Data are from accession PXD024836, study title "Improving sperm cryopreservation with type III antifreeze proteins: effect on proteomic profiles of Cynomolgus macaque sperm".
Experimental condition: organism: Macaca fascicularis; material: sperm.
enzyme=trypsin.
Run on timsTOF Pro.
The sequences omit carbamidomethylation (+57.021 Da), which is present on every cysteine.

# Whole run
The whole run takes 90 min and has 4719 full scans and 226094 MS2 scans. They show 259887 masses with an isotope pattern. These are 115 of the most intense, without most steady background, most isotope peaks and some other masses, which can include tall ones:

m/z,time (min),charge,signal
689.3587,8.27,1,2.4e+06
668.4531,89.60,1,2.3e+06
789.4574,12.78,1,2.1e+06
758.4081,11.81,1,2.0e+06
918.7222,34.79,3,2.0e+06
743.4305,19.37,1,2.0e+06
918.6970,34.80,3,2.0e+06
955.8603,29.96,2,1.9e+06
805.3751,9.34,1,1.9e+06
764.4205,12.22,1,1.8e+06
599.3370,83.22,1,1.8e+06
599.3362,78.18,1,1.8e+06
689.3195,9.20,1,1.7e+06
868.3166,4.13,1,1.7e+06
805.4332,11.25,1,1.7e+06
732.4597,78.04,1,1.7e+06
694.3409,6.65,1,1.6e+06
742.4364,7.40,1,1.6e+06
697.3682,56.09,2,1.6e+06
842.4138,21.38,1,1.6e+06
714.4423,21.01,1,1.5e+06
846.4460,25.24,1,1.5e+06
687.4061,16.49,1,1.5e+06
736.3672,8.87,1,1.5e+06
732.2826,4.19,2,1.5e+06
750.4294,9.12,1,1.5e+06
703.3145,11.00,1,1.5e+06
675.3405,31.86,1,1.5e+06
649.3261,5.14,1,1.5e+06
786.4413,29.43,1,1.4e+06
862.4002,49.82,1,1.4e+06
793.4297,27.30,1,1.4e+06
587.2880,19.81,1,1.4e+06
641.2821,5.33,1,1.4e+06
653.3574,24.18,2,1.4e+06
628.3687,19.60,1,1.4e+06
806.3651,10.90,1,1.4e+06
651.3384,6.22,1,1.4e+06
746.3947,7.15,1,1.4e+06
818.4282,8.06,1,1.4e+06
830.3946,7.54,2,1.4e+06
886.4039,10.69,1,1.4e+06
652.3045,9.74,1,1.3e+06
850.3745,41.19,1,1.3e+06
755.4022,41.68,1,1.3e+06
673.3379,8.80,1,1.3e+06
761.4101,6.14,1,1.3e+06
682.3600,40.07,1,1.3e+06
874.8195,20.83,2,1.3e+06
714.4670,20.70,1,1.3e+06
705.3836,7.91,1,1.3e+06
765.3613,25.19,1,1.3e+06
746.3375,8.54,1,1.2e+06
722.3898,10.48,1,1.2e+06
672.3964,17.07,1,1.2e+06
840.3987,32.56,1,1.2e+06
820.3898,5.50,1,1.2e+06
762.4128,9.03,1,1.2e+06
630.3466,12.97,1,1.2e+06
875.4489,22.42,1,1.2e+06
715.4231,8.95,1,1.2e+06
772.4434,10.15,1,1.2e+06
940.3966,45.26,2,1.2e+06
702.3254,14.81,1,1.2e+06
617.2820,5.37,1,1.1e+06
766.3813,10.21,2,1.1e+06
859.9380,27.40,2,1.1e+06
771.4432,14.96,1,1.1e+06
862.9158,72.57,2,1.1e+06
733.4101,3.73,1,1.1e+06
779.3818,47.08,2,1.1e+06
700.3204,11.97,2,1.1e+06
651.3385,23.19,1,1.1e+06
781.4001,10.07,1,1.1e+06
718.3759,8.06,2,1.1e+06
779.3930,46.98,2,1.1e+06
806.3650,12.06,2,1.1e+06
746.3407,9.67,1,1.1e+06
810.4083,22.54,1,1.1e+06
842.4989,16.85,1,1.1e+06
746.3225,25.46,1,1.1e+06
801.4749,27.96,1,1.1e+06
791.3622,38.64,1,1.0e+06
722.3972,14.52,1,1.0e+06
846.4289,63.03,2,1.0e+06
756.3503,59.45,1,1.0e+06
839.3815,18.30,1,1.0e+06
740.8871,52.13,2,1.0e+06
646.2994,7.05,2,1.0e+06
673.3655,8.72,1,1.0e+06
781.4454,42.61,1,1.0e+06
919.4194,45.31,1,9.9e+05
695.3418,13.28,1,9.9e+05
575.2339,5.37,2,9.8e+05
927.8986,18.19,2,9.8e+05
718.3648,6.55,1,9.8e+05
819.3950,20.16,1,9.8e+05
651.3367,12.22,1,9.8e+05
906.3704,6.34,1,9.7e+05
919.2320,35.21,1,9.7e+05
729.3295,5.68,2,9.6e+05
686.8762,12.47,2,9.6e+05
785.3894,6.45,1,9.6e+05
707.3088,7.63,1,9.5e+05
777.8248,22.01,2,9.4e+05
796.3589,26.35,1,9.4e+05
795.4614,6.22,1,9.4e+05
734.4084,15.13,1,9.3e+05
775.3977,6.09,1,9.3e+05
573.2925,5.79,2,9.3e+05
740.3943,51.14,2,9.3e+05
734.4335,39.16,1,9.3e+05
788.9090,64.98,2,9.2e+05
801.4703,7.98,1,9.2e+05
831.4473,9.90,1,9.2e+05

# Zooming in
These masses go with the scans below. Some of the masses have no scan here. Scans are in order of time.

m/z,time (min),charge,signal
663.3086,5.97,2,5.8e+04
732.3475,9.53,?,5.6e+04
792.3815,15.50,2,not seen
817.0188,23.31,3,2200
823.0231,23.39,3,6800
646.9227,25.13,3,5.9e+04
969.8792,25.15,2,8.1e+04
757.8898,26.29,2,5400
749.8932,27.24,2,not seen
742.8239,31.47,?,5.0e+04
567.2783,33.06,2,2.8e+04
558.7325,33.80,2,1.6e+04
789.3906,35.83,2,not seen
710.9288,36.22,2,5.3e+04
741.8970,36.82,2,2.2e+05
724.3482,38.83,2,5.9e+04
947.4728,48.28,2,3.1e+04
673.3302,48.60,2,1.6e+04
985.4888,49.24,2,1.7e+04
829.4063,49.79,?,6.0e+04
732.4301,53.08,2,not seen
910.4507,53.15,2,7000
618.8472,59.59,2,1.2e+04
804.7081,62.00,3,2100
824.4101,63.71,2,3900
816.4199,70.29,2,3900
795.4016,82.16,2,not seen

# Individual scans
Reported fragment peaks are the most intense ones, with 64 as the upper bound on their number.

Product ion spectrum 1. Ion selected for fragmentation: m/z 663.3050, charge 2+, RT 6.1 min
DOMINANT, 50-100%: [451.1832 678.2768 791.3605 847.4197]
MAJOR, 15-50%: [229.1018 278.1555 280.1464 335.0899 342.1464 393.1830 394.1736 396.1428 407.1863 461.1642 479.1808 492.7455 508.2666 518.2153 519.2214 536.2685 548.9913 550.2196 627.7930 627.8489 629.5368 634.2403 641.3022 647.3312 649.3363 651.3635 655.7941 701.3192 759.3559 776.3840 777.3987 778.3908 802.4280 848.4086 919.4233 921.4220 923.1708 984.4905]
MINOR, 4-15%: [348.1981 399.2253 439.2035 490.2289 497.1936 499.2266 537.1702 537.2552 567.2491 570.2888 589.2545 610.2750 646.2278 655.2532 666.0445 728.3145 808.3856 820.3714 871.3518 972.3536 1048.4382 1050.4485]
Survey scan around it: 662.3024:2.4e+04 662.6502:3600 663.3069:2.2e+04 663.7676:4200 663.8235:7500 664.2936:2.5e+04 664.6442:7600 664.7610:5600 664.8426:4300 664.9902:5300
Peptide: HRE[-18.0106]TGNHYAMK (prob. 25%); or HRET[-18.0106]GNHYAMK (prob. 5%)
Matched peaks, assuming the first:
| m/z | ion |
|---|---|
| 278.1555 | y2 |
| 820.3714 | y7 |
| 921.4220 | y8 |

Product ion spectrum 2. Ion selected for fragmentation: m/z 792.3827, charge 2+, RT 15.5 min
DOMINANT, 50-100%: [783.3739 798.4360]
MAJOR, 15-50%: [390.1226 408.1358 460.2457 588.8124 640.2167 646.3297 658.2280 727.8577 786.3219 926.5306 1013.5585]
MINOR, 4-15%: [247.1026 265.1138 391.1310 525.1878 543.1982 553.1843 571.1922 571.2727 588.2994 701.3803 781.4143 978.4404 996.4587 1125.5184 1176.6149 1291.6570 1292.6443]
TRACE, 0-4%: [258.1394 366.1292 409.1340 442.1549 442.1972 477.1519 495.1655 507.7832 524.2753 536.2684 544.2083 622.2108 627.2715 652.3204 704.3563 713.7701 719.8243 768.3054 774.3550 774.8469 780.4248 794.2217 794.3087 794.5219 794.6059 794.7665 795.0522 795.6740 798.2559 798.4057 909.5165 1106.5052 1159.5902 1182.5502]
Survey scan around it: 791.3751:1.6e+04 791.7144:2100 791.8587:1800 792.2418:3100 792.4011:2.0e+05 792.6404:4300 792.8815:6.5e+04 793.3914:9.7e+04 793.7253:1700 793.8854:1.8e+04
Peptide: EYDYSKPIQGQQK (prob. 99%)
Matched peaks:
| m/z | ion |
|---|---|
| 258.1394 | y2-NH3 |
| 265.1138 | a2 |
| 390.1226 | b3-H2O |
| 408.1358 | b3 |
| 442.1549 | internal YDY |
| 442.1972 | b7(2+) |
| 460.2457 | y4 |
| 524.2753 | internal PIQGQ |
| 543.1982 | a4 |
| 553.1843 | b4-H2O |
| 571.1922 | b4 |
| 571.2727 | y5-NH3 |
| 588.2994 | y5 |
| 588.8124 | y10(2+) |
| 640.2167 | b5-H2O |
| 646.3297 | y11(2+) |
| 658.2280 | b5 |
| 701.3803 | y6 |
| 727.8577 | y12(2+) |
| 768.3054 | b6-H2O |
| 781.4143 | y7-NH3 |
| 783.3739 | p-H2O(2+) |
| 786.3219 | b6 |
| 798.4360 | y7 |
| 909.5165 | y8-NH3 |
| 926.5306 | y8 |
| 978.4404 | b8-H2O |
| 996.4587 | b8 |
| 1013.5585 | y9 |
| 1106.5052 | b9-H2O |
| 1159.5902 | y10-NH3 |
| 1176.6149 | y10 |
| 1291.6570 | y11 |

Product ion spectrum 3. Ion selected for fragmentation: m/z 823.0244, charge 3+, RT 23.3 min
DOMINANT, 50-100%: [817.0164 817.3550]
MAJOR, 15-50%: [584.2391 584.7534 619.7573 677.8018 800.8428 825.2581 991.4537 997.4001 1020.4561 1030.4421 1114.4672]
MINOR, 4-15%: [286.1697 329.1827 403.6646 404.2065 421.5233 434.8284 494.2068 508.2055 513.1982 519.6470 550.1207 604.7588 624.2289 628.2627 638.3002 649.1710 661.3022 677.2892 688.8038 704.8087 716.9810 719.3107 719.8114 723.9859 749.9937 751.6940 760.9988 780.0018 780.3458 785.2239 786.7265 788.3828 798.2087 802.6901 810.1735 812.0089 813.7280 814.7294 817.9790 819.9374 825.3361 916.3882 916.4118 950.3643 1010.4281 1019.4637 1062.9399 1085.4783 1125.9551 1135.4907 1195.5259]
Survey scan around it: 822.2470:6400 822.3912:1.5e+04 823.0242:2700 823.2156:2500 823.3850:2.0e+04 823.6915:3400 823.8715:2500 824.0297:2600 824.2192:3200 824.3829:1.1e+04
Peptide: EGNEGHDLYVVSHNDYYAGEAK (prob. 90%)
Matched peaks:
| m/z | ion |
|---|---|
| 329.1827 | y3-H2O |
| 404.2065 | y4 |
| 508.2055 | b9(2+) |
| 624.2289 | b6 |
| 638.3002 | y6 |
| 677.2892 | y12(2+) |
| 719.3107 | b13(2+) |
| 719.8114 | b13(2+)+i |
| 760.9988 | y20(3+) |
| 817.0164 | p-H2O(3+) |
| 817.3550 | p-NH3(3+) |
| 825.3361 | b15-NH3(2+) |
| 916.4118 | y8 |
| 997.4001 | b9-H2O |
| 1019.4637 | y18(2+) |
| 1030.4421 | y9 |
| 1114.4672 | b10 |
| 1195.5259 | b11-H2O |

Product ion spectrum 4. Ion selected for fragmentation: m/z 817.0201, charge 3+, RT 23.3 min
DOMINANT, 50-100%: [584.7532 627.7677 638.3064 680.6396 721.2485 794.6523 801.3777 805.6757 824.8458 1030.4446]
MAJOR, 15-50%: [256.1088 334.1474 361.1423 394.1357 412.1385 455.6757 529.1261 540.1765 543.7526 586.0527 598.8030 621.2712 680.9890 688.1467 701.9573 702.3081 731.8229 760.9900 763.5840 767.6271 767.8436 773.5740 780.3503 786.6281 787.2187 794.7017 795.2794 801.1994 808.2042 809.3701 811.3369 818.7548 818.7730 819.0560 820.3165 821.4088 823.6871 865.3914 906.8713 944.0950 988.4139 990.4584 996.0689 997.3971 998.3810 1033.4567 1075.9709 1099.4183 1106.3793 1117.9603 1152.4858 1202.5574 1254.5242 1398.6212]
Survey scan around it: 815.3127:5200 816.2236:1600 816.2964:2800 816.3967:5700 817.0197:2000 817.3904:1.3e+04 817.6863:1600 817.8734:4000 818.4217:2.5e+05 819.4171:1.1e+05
Peptide: [-18.0106]-EGNEGHDLYVVSHNDYYAGEAK (prob. 35%)
Matched peaks:
| m/z | ion |
|---|---|
| 394.1357 | b4-H2O |
| 412.1385 | b4 |
| 621.2712 | y6-NH3 |
| 627.7677 | y11(2+) |
| 638.3064 | y6 |
| 721.2485 | b7 |
| 801.3777 | y7 |
| 811.3369 | p-NH3(3+) |
| 824.8458 | b15(2+) |
| 997.3971 | b9 |
| 1030.4446 | y9 |
| 1254.5242 | y11 |

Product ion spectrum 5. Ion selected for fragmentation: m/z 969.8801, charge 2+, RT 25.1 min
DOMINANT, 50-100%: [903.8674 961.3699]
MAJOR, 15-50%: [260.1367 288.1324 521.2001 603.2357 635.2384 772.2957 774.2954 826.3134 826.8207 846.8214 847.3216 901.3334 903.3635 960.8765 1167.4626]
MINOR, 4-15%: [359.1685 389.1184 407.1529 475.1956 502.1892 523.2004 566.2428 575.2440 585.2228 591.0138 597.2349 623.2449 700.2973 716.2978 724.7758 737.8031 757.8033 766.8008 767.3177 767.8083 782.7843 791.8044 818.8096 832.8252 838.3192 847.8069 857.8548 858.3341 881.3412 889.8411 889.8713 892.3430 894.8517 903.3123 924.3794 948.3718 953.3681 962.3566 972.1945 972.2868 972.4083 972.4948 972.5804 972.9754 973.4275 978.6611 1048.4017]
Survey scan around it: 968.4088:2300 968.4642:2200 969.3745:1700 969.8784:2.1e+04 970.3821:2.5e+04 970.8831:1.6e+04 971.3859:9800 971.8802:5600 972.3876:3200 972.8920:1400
Peptide: TWADECKFEHNNCLD (prob. 99%)
Matched peaks:
| m/z | ion |
|---|---|
| 260.1367 | a2 |
| 288.1324 | b2 |
| 359.1685 | b3 |
| 389.1184 | internal NNC |
| 407.1529 | y3 |
| 502.1892 | internal WADE |
| 521.2001 | y4 |
| 575.2440 | a5 |
| 585.2228 | b5-H2O |
| 603.2357 | b5 |
| 635.2384 | y5 |
| 724.7758 | y11-NH3(2+) |
| 757.8033 | b12-H2O(2+) |
| 766.8008 | b12(2+) |
| 772.2957 | y6 |
| 826.3134 | y13(2+) |
| 826.8207 | y13(2+)+i |
| 838.3192 | b13-NH3(2+) |
| 846.8214 | b13(2+) |
| 847.3216 | b13(2+)+i |
| 894.8517 | b14-NH3(2+) |
| 901.3334 | y7 |
| 903.3635 | b14(2+) |
| 960.8765 | p-H2O(2+) |
| 961.3699 | p-NH3(2+) |
| 1048.4017 | y8 |
| 1167.4626 | b9 |

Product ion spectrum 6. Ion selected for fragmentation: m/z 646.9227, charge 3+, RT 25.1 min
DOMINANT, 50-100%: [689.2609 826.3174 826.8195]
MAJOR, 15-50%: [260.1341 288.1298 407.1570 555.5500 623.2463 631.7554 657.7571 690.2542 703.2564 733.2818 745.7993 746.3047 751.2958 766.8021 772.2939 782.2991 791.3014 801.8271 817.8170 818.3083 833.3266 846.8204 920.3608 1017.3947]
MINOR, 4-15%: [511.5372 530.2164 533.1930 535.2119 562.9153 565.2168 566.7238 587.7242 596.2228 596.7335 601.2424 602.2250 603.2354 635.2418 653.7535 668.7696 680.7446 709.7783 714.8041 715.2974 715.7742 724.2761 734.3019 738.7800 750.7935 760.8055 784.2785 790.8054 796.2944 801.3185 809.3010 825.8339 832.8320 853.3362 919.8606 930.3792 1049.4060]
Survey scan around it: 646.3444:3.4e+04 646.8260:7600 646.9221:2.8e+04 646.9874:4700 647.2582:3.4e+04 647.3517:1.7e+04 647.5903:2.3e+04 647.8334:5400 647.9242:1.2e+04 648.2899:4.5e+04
The same neutral mass as scan 5, at another charge and at about the same time. Recurring here: scan 5's b2, b5, b12(2+), b13(2+), y3, y5, y6 and y13(2+).
Peptide: TWADECKFEHNNCLD (prob. 99%)
Matched peaks:
| m/z | ion |
|---|---|
| 260.1341 | a2 |
| 288.1298 | b2 |
| 407.1570 | y3 |
| 533.1930 | internal DECK |
| 603.2354 | b5 |
| 635.2418 | y5 |
| 668.7696 | y10(2+) |
| 709.7783 | b11(2+) |
| 724.2761 | y11-H2O(2+) |
| 733.2818 | y11(2+) |
| 766.8021 | b12(2+) |
| 772.2939 | y6 |
| 782.2991 | y12-NH3(2+) |
| 790.8054 | y12(2+) |
| 791.3014 | y12(2+)+i |
| 817.8170 | y13-NH3(2+) |
| 826.3174 | y13(2+) |
| 826.8195 | y13(2+)+i |
| 846.8204 | b13(2+) |

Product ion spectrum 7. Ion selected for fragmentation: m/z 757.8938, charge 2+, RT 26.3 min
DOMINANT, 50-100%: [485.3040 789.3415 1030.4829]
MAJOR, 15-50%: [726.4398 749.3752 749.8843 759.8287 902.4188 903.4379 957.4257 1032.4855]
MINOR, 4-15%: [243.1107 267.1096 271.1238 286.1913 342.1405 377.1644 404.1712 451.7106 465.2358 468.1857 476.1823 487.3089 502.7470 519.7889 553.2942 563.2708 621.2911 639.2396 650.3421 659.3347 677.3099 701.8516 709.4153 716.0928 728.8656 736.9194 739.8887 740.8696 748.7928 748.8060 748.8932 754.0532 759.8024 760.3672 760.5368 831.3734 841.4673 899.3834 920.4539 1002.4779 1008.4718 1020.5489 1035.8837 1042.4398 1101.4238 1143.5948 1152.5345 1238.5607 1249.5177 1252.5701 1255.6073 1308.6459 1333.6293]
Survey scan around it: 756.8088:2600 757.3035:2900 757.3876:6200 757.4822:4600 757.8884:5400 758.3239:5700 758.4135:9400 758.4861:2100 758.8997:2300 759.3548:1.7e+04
Peptide: RW[+31.9898]EVADLQPQLK (prob. 35%)
Matched peaks:
| m/z | ion |
|---|---|
| 451.7106 | b7(2+) |
| 485.3040 | y4 |
| 709.4153 | y6-NH3 |
| 726.4398 | y6 |
| 748.8932 | p-H2O(2+) |
| 749.3752 | p-NH3(2+) |
| 789.3415 | b6 |
| 841.4673 | y7 |
| 902.4188 | b7 |
| 1030.4829 | b8 |
| 1238.5607 | b10-NH3 |
| 1255.6073 | b10 |

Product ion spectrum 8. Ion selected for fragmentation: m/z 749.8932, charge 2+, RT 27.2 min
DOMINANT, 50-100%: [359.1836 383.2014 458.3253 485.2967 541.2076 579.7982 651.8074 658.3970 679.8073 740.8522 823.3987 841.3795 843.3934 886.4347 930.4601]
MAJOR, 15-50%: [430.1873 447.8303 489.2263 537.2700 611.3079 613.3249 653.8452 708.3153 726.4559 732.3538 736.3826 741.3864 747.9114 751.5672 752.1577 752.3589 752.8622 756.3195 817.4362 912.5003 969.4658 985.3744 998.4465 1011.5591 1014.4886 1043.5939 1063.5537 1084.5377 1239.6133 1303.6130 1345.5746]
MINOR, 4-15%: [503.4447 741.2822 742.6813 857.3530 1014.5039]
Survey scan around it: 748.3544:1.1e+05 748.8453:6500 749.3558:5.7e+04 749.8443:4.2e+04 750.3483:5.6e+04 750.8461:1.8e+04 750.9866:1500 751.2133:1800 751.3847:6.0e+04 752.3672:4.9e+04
Peptide: RW[+15.9949]EVADLQPQLK (prob. 35%)
Matched peaks:
| m/z | ion |
|---|---|
| 359.1836 | b2 |
| 611.3079 | b10-H2O(2+) |
| 726.4559 | y6 |
| 741.3864 | p-NH3(2+) |
| 756.3195 | b6-NH3 |
| 886.4347 | b7 |
| 912.5003 | y8 |
| 1014.5039 | b8 |
| 1239.6133 | b10 |

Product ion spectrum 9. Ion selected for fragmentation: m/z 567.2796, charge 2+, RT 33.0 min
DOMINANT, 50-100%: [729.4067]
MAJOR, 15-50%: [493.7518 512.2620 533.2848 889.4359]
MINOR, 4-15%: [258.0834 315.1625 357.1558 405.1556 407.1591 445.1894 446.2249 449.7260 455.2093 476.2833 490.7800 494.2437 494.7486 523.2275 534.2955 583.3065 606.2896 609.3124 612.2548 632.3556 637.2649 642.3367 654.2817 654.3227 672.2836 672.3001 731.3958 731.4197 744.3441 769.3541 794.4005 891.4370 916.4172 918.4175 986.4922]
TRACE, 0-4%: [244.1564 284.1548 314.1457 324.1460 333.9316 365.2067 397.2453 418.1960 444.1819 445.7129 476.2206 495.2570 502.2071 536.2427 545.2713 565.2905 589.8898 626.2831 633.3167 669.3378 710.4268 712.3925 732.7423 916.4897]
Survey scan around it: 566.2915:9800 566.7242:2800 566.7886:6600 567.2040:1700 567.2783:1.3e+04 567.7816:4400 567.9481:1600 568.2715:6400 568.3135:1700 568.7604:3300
Peptide: FPCPVSLDAK (prob. 99%)
Matched peaks:
| m/z | ion |
|---|---|
| 315.1625 | y3-H2O |
| 357.1558 | internal CPV |
| 365.2067 | y7(2+) |
| 405.1556 | b3 |
| 493.7518 | y9(2+) |
| 502.2071 | b4 |
| 533.2848 | y5 |
| 583.3065 | internal PVSLDA |
| 632.3556 | y6 |
| 654.3227 | internal PCPVSL |
| 729.4067 | y7 |
| 889.4359 | y8 |
| 916.4172 | b8 |
| 986.4922 | y9 |

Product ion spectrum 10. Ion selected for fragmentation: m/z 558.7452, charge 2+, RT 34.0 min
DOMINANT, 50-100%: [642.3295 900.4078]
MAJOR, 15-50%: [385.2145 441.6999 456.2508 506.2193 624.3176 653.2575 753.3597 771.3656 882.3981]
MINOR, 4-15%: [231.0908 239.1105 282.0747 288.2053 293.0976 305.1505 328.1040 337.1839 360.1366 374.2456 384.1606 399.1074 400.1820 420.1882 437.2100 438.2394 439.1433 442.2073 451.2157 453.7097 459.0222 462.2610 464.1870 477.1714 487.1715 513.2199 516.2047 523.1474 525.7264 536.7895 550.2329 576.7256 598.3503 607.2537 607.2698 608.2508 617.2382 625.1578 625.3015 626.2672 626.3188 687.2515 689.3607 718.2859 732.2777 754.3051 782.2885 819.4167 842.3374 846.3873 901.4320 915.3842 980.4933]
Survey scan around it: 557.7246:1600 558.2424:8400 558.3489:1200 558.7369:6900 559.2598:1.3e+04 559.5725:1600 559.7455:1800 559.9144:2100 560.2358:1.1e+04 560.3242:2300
Peptide: SEEEWAHTK (prob. 99%)
Matched peaks:
| m/z | ion |
|---|---|
| 239.1105 | internal HT |
| 328.1040 | b3-H2O |
| 385.2145 | y3 |
| 438.2394 | y4-H2O |
| 441.6999 | y7-H2O(2+) |
| 456.2508 | y4 |
| 506.2193 | y8-H2O(2+) |
| 516.2047 | internal EEWA |
| 550.2329 | p-NH3(2+) |
| 624.3176 | y5-H2O |
| 625.3015 | y5-NH3 |
| 642.3295 | y5 |
| 732.2777 | b6 |
| 753.3597 | y6-H2O |
| 771.3656 | y6 |
| 882.3981 | y7-H2O |
| 900.4078 | y7 |

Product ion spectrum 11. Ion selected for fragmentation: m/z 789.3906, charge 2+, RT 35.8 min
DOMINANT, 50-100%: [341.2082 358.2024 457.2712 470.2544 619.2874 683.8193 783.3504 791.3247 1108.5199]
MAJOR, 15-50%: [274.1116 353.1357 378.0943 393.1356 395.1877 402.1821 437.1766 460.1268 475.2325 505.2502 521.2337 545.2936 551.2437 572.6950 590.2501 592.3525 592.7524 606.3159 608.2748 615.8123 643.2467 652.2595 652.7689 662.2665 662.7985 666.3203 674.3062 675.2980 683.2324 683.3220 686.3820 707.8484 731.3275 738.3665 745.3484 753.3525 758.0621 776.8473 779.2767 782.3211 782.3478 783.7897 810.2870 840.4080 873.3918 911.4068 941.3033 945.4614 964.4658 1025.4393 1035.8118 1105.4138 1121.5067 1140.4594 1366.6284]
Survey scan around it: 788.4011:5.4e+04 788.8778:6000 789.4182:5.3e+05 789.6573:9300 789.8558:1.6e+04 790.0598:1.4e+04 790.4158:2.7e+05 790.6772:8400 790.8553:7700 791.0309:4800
Peptide: VLQEYEMEVVPNK (prob. 99%)
Matched peaks:
| m/z | ion |
|---|---|
| 358.2024 | y3 |
| 457.2712 | y4 |
| 470.2544 | b4 |
| 619.2874 | y10(2+) |
| 674.3062 | y11-H2O(2+) |
| 683.3220 | y11(2+) |
| 945.4614 | y8 |
| 1108.5199 | y9 |
| 1121.5067 | b9 |

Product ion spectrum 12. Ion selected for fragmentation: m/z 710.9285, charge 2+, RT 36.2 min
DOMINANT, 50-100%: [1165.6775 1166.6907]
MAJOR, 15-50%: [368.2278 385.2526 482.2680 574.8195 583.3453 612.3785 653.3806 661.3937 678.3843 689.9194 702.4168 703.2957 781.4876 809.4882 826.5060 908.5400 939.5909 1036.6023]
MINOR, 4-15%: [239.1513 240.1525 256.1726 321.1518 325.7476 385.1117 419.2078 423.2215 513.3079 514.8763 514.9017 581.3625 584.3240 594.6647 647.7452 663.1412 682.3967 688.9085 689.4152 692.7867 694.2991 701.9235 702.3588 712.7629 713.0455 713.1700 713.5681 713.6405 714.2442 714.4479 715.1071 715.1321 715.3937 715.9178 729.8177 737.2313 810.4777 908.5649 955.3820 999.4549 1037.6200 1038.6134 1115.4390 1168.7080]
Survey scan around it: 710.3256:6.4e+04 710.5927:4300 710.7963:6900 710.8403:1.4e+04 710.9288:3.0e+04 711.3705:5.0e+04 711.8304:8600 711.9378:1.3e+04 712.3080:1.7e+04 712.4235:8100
Peptide: VRPELTLVQPLR (prob. 99%)
Matched peaks:
| m/z | ion |
|---|---|
| 239.1513 | b2-NH3 |
| 256.1726 | b2 |
| 368.2278 | y3-NH3 |
| 385.2526 | y3 |
| 482.2680 | b4 |
| 513.3079 | y4 |
| 583.3453 | y10(2+) |
| 612.3785 | y5 |
| 653.3806 | internal PELTLV |
| 661.3937 | y11(2+) |
| 678.3843 | b6-H2O |
| 701.9235 | p-H2O(2+) |
| 702.4168 | p-NH3(2+) |
| 781.4876 | a7 |
| 809.4882 | b7 |
| 826.5060 | y7 |
| 908.5400 | b8 |
| 939.5909 | y8 |
| 1036.6023 | b9 |
| 1165.6775 | y10 |
| 1166.6907 | y10+i |

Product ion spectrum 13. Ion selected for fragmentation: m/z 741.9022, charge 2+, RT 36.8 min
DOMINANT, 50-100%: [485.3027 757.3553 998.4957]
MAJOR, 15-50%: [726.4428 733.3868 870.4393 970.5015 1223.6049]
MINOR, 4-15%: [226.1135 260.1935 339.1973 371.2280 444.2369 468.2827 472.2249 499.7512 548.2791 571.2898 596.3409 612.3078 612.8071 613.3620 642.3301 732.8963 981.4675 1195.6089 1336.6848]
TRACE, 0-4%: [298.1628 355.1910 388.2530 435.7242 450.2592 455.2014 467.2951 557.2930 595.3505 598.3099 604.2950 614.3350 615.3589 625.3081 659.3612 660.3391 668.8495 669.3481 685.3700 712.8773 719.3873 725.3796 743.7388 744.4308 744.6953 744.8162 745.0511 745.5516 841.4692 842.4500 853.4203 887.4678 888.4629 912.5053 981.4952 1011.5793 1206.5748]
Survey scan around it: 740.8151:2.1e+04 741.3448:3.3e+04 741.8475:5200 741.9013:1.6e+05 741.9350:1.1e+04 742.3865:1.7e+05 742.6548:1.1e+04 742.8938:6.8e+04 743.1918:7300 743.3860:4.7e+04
Peptide: RWEVADLQPQLK (prob. 99%)
Matched peaks:
| m/z | ion |
|---|---|
| 260.1935 | y2 |
| 339.1973 | internal LQP |
| 371.2280 | y3-NH3 |
| 388.2530 | y3 |
| 435.7242 | b7(2+) |
| 444.2369 | a3 |
| 455.2014 | b3-NH3 |
| 467.2951 | y4-H2O |
| 468.2827 | y4-NH3 |
| 472.2249 | b3 |
| 485.3027 | y4 |
| 499.7512 | b8(2+) |
| 548.2791 | b9(2+) |
| 571.2898 | b4 |
| 596.3409 | y5-NH3 |
| 612.3078 | b10(2+) |
| 612.8071 | b10(2+)+i |
| 613.3620 | y5 |
| 614.3350 | a5 |
| 625.3081 | b5-NH3 |
| 642.3301 | b5 |
| 660.3391 | b11-NH3(2+) |
| 668.8495 | b11(2+) |
| 669.3481 | b11(2+)+i |
| 726.4428 | y6 |
| 732.8963 | p-H2O(2+) |
| 733.3868 | p-NH3(2+) |
| 757.3553 | b6 |
| 841.4692 | y7 |
| 853.4203 | b7-NH3 |
| 870.4393 | b7 |
| 912.5053 | y8 |
| 970.5015 | a8 |
| 981.4675 | b8-NH3 |
| 998.4957 | b8 |
| 1011.5793 | y9 |
| 1195.6089 | a10 |
| 1206.5748 | b10-NH3 |
| 1223.6049 | b10 |
| 1336.6848 | b11 |

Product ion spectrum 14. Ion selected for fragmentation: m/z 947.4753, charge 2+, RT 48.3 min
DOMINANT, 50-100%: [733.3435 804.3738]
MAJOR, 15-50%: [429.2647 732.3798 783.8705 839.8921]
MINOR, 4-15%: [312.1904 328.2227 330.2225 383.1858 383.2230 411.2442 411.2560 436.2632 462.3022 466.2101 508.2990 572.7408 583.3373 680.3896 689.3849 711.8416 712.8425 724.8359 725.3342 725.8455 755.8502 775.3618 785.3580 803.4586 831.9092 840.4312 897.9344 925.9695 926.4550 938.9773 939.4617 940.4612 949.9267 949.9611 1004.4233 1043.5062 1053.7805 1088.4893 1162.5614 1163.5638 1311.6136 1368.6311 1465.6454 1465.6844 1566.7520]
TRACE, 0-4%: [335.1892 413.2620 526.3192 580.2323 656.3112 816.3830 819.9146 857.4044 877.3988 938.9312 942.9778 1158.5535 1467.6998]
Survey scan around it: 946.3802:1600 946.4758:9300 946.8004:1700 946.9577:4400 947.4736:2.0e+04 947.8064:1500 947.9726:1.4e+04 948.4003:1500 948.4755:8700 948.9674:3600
Peptide: TLLTPGPGDYFPEK[+43.0058]STK (prob. 85%)
Matched peaks:
| m/z | ion |
|---|---|
| 312.1904 | internal LTP |
| 328.2227 | b3 |
| 335.1892 | y3 |
| 411.2560 | b4-H2O |
| 429.2647 | b4 |
| 508.2990 | b5-H2O |
| 526.3192 | b5 |
| 580.2323 | internal PGDYF |
| 583.3373 | b6 |
| 656.3112 | y11(2+) |
| 680.3896 | b7 |
| 724.8359 | y13-NH3(2+) |
| 725.3342 | y13-NH3(2+)+i |
| 732.3798 | y6 |
| 733.3435 | y13(2+) |
| 775.3618 | y14-NH3(2+) |
| 783.8705 | y14(2+) |
| 831.9092 | y15-NH3(2+) |
| 938.9773 | p-NH3(2+) |
| 1162.5614 | b11 |
| 1163.5638 | b11+i |
| 1311.6136 | y11 |
| 1368.6311 | y12 |
| 1465.6844 | y13 |
| 1566.7520 | y14 |

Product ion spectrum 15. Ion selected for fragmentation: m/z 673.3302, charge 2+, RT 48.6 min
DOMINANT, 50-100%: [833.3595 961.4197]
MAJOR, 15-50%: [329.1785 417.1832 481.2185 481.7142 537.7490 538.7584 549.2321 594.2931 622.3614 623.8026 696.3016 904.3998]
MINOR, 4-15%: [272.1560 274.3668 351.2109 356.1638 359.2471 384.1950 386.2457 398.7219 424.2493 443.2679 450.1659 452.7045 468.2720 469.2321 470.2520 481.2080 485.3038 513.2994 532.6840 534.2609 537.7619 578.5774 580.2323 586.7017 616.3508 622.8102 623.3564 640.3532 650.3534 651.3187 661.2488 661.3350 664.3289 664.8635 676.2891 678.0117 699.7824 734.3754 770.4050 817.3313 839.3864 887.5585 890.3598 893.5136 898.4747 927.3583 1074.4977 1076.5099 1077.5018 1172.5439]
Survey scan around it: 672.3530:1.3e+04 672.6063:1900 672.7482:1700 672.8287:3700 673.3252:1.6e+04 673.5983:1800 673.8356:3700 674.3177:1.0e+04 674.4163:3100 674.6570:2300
Peptide: TGLLGAHFVCDR (prob. 99%)
Matched peaks:
| m/z | ion |
|---|---|
| 272.1560 | b3 |
| 384.1950 | internal HFV |
| 417.1832 | y6(2+) |
| 424.2493 | b5-H2O |
| 450.1659 | y3 |
| 452.7045 | y7(2+) |
| 481.2185 | y8(2+) |
| 485.3038 | a6 |
| 513.2994 | b6 |
| 537.7619 | y9(2+) |
| 549.2321 | y4 |
| 594.2931 | y10(2+) |
| 622.3614 | a7 |
| 622.8102 | y11(2+) |
| 650.3534 | b7 |
| 664.3289 | p-H2O(2+) |
| 696.3016 | y5 |
| 833.3595 | y6 |
| 904.3998 | y7 |
| 961.4197 | y8 |
| 1074.4977 | y9 |

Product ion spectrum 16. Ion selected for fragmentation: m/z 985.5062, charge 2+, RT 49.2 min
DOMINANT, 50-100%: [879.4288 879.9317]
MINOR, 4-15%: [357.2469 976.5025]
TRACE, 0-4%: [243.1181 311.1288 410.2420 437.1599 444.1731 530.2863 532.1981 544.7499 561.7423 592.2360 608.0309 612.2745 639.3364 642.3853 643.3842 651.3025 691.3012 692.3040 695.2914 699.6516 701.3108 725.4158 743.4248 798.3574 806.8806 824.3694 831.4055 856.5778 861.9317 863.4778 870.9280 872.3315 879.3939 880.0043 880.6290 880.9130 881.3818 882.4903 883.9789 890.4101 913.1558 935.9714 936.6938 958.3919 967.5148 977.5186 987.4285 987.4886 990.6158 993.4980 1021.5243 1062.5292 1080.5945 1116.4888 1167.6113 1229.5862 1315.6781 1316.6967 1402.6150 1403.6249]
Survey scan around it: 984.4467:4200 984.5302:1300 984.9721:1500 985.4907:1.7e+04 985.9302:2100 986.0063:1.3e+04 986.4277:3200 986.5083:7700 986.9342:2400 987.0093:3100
Peptide: VIPGSSDFSLSHTLGDPIK (prob. 90%)
Matched peaks:
| m/z | ion |
|---|---|
| 357.2469 | y3 |
| 437.1599 | internal SSDF |
| 642.3853 | y6 |
| 725.4158 | y7-H2O |
| 743.4248 | y7 |
| 870.9280 | y17-NH3(2+) |
| 879.4288 | y17(2+) |
| 879.9317 | y17(2+)+i |
| 890.4101 | b9 |
| 935.9714 | y18(2+) |
| 967.5148 | y9 |
| 976.5025 | p-H2O(2+) |
| 1080.5945 | y10 |
| 1167.6113 | y11 |

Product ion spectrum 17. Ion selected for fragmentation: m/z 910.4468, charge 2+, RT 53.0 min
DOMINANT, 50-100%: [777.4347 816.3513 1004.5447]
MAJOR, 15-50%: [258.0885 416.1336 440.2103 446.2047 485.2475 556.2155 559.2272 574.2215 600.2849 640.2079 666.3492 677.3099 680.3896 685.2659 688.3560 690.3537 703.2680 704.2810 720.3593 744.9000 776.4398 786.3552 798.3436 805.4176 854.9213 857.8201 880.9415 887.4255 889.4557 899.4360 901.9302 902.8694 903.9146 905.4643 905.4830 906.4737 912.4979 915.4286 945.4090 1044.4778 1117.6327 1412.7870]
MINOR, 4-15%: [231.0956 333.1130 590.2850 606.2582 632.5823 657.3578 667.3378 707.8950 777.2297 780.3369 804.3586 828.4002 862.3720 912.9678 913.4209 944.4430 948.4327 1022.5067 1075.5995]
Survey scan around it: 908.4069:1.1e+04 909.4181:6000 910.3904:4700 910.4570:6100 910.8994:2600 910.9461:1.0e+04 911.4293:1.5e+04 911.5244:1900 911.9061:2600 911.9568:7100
Peptide: SEDIEELVEPVAAHGPK (prob. 60%)
Matched peaks:
| m/z | ion |
|---|---|
| 556.2155 | b5-H2O |
| 574.2215 | b5 |
| 685.2659 | b6-H2O |
| 688.3560 | y13(2+) |
| 703.2680 | b6 |
| 744.9000 | y14(2+) |
| 776.4398 | y8 |
| 798.3436 | b7-H2O |
| 816.3513 | b7 |
| 828.4002 | b16-H2O(2+) |
| 887.4255 | a8 |
| 901.9302 | p-NH3(2+) |
| 905.4830 | y9 |
| 915.4286 | b8 |
| 1004.5447 | y10 |
| 1044.4778 | b9 |
| 1117.6327 | y11 |

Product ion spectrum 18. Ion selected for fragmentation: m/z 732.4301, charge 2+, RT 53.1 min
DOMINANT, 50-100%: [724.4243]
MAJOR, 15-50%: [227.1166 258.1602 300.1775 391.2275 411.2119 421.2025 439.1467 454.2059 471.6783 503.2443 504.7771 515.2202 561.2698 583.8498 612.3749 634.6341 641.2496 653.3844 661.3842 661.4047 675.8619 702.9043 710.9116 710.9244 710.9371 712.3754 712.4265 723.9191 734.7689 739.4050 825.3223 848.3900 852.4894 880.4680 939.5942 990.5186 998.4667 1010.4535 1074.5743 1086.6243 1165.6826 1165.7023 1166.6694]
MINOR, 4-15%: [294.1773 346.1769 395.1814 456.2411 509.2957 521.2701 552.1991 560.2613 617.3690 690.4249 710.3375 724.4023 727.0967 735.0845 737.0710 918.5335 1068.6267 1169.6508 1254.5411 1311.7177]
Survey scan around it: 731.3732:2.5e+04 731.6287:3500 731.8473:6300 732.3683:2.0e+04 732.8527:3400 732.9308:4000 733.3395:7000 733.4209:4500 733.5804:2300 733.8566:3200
Peptide: [+43.0058]-VRPELTLVQPLR (prob. 35%)
Matched peaks:
| m/z | ion |
|---|---|
| 612.3749 | y5 |
| 661.4047 | y11(2+) |
| 723.9191 | p-NH3(2+) |
| 739.4050 | b6 |
| 852.4894 | b7 |
| 939.5942 | y8 |
| 1068.6267 | y9 |
| 1165.7023 | y10 |

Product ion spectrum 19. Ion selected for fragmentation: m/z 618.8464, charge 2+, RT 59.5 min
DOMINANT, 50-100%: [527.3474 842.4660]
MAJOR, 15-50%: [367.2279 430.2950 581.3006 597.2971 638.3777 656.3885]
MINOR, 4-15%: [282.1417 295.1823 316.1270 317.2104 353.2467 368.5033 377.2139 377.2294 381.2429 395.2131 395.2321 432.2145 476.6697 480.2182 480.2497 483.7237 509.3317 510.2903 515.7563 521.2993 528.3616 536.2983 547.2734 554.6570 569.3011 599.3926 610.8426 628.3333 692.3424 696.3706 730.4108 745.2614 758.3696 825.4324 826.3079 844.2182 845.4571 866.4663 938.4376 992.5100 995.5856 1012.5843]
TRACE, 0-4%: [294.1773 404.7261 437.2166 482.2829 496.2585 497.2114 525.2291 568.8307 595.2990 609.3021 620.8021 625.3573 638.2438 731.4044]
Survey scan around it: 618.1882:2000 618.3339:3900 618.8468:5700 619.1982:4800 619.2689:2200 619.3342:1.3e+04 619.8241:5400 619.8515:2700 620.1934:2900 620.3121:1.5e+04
Peptide: [-18.0106]-ELGIWEPLAVK (prob. 75%)
Matched peaks:
| m/z | ion |
|---|---|
| 282.1417 | b3 |
| 316.1270 | internal WE |
| 317.2104 | y3 |
| 377.2139 | b4-H2O |
| 381.2429 | internal PLAV |
| 430.2950 | y4 |
| 527.3474 | y5 |
| 581.3006 | b5 |
| 638.3777 | y6-H2O |
| 656.3885 | y6 |
| 825.4324 | y7-NH3 |
| 842.4660 | y7 |

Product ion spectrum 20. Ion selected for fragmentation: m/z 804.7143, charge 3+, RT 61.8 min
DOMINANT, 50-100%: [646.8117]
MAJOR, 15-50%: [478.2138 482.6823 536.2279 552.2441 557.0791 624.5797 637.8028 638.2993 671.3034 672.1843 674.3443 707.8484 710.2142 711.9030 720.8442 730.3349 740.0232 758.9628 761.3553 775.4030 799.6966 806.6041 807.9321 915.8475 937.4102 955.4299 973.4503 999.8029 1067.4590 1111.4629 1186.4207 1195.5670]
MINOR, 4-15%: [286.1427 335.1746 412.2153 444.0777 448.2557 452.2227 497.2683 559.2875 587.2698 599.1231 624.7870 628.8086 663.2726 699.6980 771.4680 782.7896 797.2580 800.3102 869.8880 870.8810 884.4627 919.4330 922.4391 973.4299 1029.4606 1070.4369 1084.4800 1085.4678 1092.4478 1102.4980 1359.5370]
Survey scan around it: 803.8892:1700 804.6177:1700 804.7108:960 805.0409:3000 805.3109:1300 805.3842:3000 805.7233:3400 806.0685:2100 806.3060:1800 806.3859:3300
Peptide: NPISEETTTFPTGDFTPEIGMK (prob. 90%)
Matched peaks:
| m/z | ion |
|---|---|
| 335.1746 | y3 |
| 412.2153 | b4 |
| 448.2557 | y4 |
| 559.2875 | y5-H2O |
| 637.8028 | y12-H2O(2+) |
| 638.2993 | y12-NH3(2+) |
| 646.8117 | y12(2+) |
| 674.3443 | y6 |
| 775.4030 | y7 |
| 955.4299 | b9-H2O |
| 973.4503 | b9 |
| 1102.4980 | b10-H2O |
| 1195.5670 | y11 |

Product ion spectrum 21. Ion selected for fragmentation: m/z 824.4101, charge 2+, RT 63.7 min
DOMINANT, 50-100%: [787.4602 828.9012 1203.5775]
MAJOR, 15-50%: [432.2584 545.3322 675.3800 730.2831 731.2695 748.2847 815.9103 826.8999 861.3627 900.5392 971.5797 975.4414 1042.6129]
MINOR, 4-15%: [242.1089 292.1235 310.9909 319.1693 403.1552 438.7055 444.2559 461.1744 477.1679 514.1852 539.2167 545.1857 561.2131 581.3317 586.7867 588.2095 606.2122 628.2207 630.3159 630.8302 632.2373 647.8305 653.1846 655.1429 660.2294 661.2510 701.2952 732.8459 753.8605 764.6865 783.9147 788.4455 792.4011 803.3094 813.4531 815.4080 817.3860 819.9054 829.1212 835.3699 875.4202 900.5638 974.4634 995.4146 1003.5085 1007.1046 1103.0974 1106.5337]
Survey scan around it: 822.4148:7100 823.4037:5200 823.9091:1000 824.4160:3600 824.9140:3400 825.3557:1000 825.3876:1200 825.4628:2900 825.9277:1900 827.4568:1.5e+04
Peptide: GM[+15.9949]GTNEAAIIEILSGR (prob. 99%)
Matched peaks:
| m/z | ion |
|---|---|
| 319.1693 | y3 |
| 432.2584 | y4 |
| 477.1679 | b5 |
| 545.3322 | y5 |
| 588.2095 | b6-H2O |
| 606.2122 | b6 |
| 660.2294 | b7-NH3 |
| 730.2831 | b8-H2O |
| 731.2695 | b8-NH3 |
| 748.2847 | b8 |
| 787.4602 | y7 |
| 815.4080 | p-H2O(2+) |
| 815.9103 | p-NH3(2+) |
| 861.3627 | b9 |
| 900.5392 | y8 |
| 971.5797 | y9 |
| 974.4634 | b10 |
| 1042.6129 | y10 |

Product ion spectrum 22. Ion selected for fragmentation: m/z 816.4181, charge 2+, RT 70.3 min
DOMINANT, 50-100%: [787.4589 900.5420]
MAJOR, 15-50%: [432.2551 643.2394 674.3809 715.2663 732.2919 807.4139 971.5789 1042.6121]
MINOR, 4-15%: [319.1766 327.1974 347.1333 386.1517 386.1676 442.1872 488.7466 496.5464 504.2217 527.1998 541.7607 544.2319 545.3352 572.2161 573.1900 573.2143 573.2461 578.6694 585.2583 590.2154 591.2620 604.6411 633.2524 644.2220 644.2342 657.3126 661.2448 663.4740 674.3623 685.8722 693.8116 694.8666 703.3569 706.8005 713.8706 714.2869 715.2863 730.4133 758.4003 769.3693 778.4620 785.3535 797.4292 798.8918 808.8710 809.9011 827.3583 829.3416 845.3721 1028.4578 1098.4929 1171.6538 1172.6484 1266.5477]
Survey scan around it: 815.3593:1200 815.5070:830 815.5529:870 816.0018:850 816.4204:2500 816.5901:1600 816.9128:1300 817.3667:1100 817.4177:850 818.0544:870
Against scan 21, this peptide measures about 15.98 Da lighter. Shared peaks include scan 21's y4, y5, y7, y8, y9 and y10. Shifted by that mass: scan 21's b6 to 590.2154, b8 to 732.2919, b9 to 845.3721.
Peptide: GMGTNEAAIIEILSGR (prob. 99%)
Matched peaks:
| m/z | ion |
|---|---|
| 347.1333 | b4 |
| 432.2551 | y4 |
| 545.3352 | y5 |
| 573.1900 | b6-NH3 |
| 590.2154 | b6 |
| 643.2394 | b7-H2O |
| 644.2342 | b7-NH3 |
| 674.3809 | y6 |
| 713.8706 | y14-NH3(2+) |
| 714.2869 | b8-H2O |
| 715.2663 | b8-NH3 |
| 732.2919 | b8 |
| 787.4589 | y7 |
| 807.4139 | p-H2O(2+) |
| 827.3583 | b9-H2O |
| 845.3721 | b9 |
| 900.5420 | y8 |
| 971.5789 | y9 |
| 1042.6121 | y10 |
| 1171.6538 | y11 |
| 1172.6484 | y11+i |

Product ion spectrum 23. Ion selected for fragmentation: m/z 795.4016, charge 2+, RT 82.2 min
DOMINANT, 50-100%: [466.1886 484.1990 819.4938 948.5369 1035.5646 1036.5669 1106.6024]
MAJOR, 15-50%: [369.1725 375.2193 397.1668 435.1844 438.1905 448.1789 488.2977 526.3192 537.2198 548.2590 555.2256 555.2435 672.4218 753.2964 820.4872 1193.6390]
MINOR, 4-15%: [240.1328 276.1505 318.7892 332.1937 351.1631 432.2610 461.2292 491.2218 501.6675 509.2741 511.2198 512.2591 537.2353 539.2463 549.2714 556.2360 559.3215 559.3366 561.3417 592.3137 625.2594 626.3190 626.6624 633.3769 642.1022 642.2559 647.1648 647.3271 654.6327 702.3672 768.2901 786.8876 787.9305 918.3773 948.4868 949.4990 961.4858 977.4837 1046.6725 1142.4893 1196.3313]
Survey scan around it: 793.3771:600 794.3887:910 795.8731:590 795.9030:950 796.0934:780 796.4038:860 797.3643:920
Peptide: [-17.0265]-QGDISASEFLALVEK (prob. 99%)
Matched peaks:
| m/z | ion |
|---|---|
| 276.1505 | y2 |
| 332.1937 | internal FLA |
| 369.1725 | a4 |
| 375.2193 | y3 |
| 397.1668 | b4 |
| 435.1844 | internal ASEF |
| 466.1886 | b5-H2O |
| 484.1990 | b5 |
| 488.2977 | y4 |
| 509.2741 | y9-H2O(2+) |
| 537.2353 | b6-H2O |
| 555.2435 | b6 |
| 559.3366 | y5 |
| 642.2559 | b7 |
| 672.4218 | y6 |
| 702.3672 | y13-H2O(2+) |
| 753.2964 | b8-H2O |
| 786.8876 | p-NH3(2+) |
| 819.4938 | y7 |
| 918.3773 | b9 |
| 948.5369 | y8 |
| 1035.5646 | y9 |
| 1036.5669 | y9+i |
| 1106.6024 | y10 |
| 1193.6390 | y11 |

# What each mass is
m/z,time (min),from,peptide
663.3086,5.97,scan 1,HRE[-18.0106]TGNHYAMK (only a guess)
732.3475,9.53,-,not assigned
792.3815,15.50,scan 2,EYDYSKPIQGQQK
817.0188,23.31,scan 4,[-18.0106]-EGNEGHDLYVVSHNDYYAGEAK (only a guess)
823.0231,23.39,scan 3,EGNEGHDLYVVSHNDYYAGEAK
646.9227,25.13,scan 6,TWADECKFEHNNCLD
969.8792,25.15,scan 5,TWADECKFEHNNCLD
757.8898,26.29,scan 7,RW[+31.9898]EVADLQPQLK (only a guess)
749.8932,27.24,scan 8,RW[+15.9949]EVADLQPQLK (only a guess)
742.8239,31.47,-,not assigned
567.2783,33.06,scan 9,FPCPVSLDAK
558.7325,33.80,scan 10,SEEEWAHTK
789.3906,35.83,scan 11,VLQEYEMEVVPNK
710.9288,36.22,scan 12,VRPELTLVQPLR
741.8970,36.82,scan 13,RWEVADLQPQLK
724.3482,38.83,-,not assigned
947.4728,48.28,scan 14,TLLTPGPGDYFPEK[+43.0058]STK
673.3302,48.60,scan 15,TGLLGAHFVCDR
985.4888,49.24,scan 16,VIPGSSDFSLSHTLGDPIK
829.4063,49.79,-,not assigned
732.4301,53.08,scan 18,[+43.0058]-VRPELTLVQPLR (only a guess)
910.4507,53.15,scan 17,SEDIEELVEPVAAHGPK (uncertain)
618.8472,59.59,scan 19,[-18.0106]-ELGIWEPLAVK (uncertain)
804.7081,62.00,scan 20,NPISEETTTFPTGDFTPEIGMK
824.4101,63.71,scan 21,GM[+15.9949]GTNEAAIIEILSGR
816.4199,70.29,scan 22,GMGTNEAAIIEILSGR
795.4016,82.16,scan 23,[-17.0265]-QGDISASEFLALVEK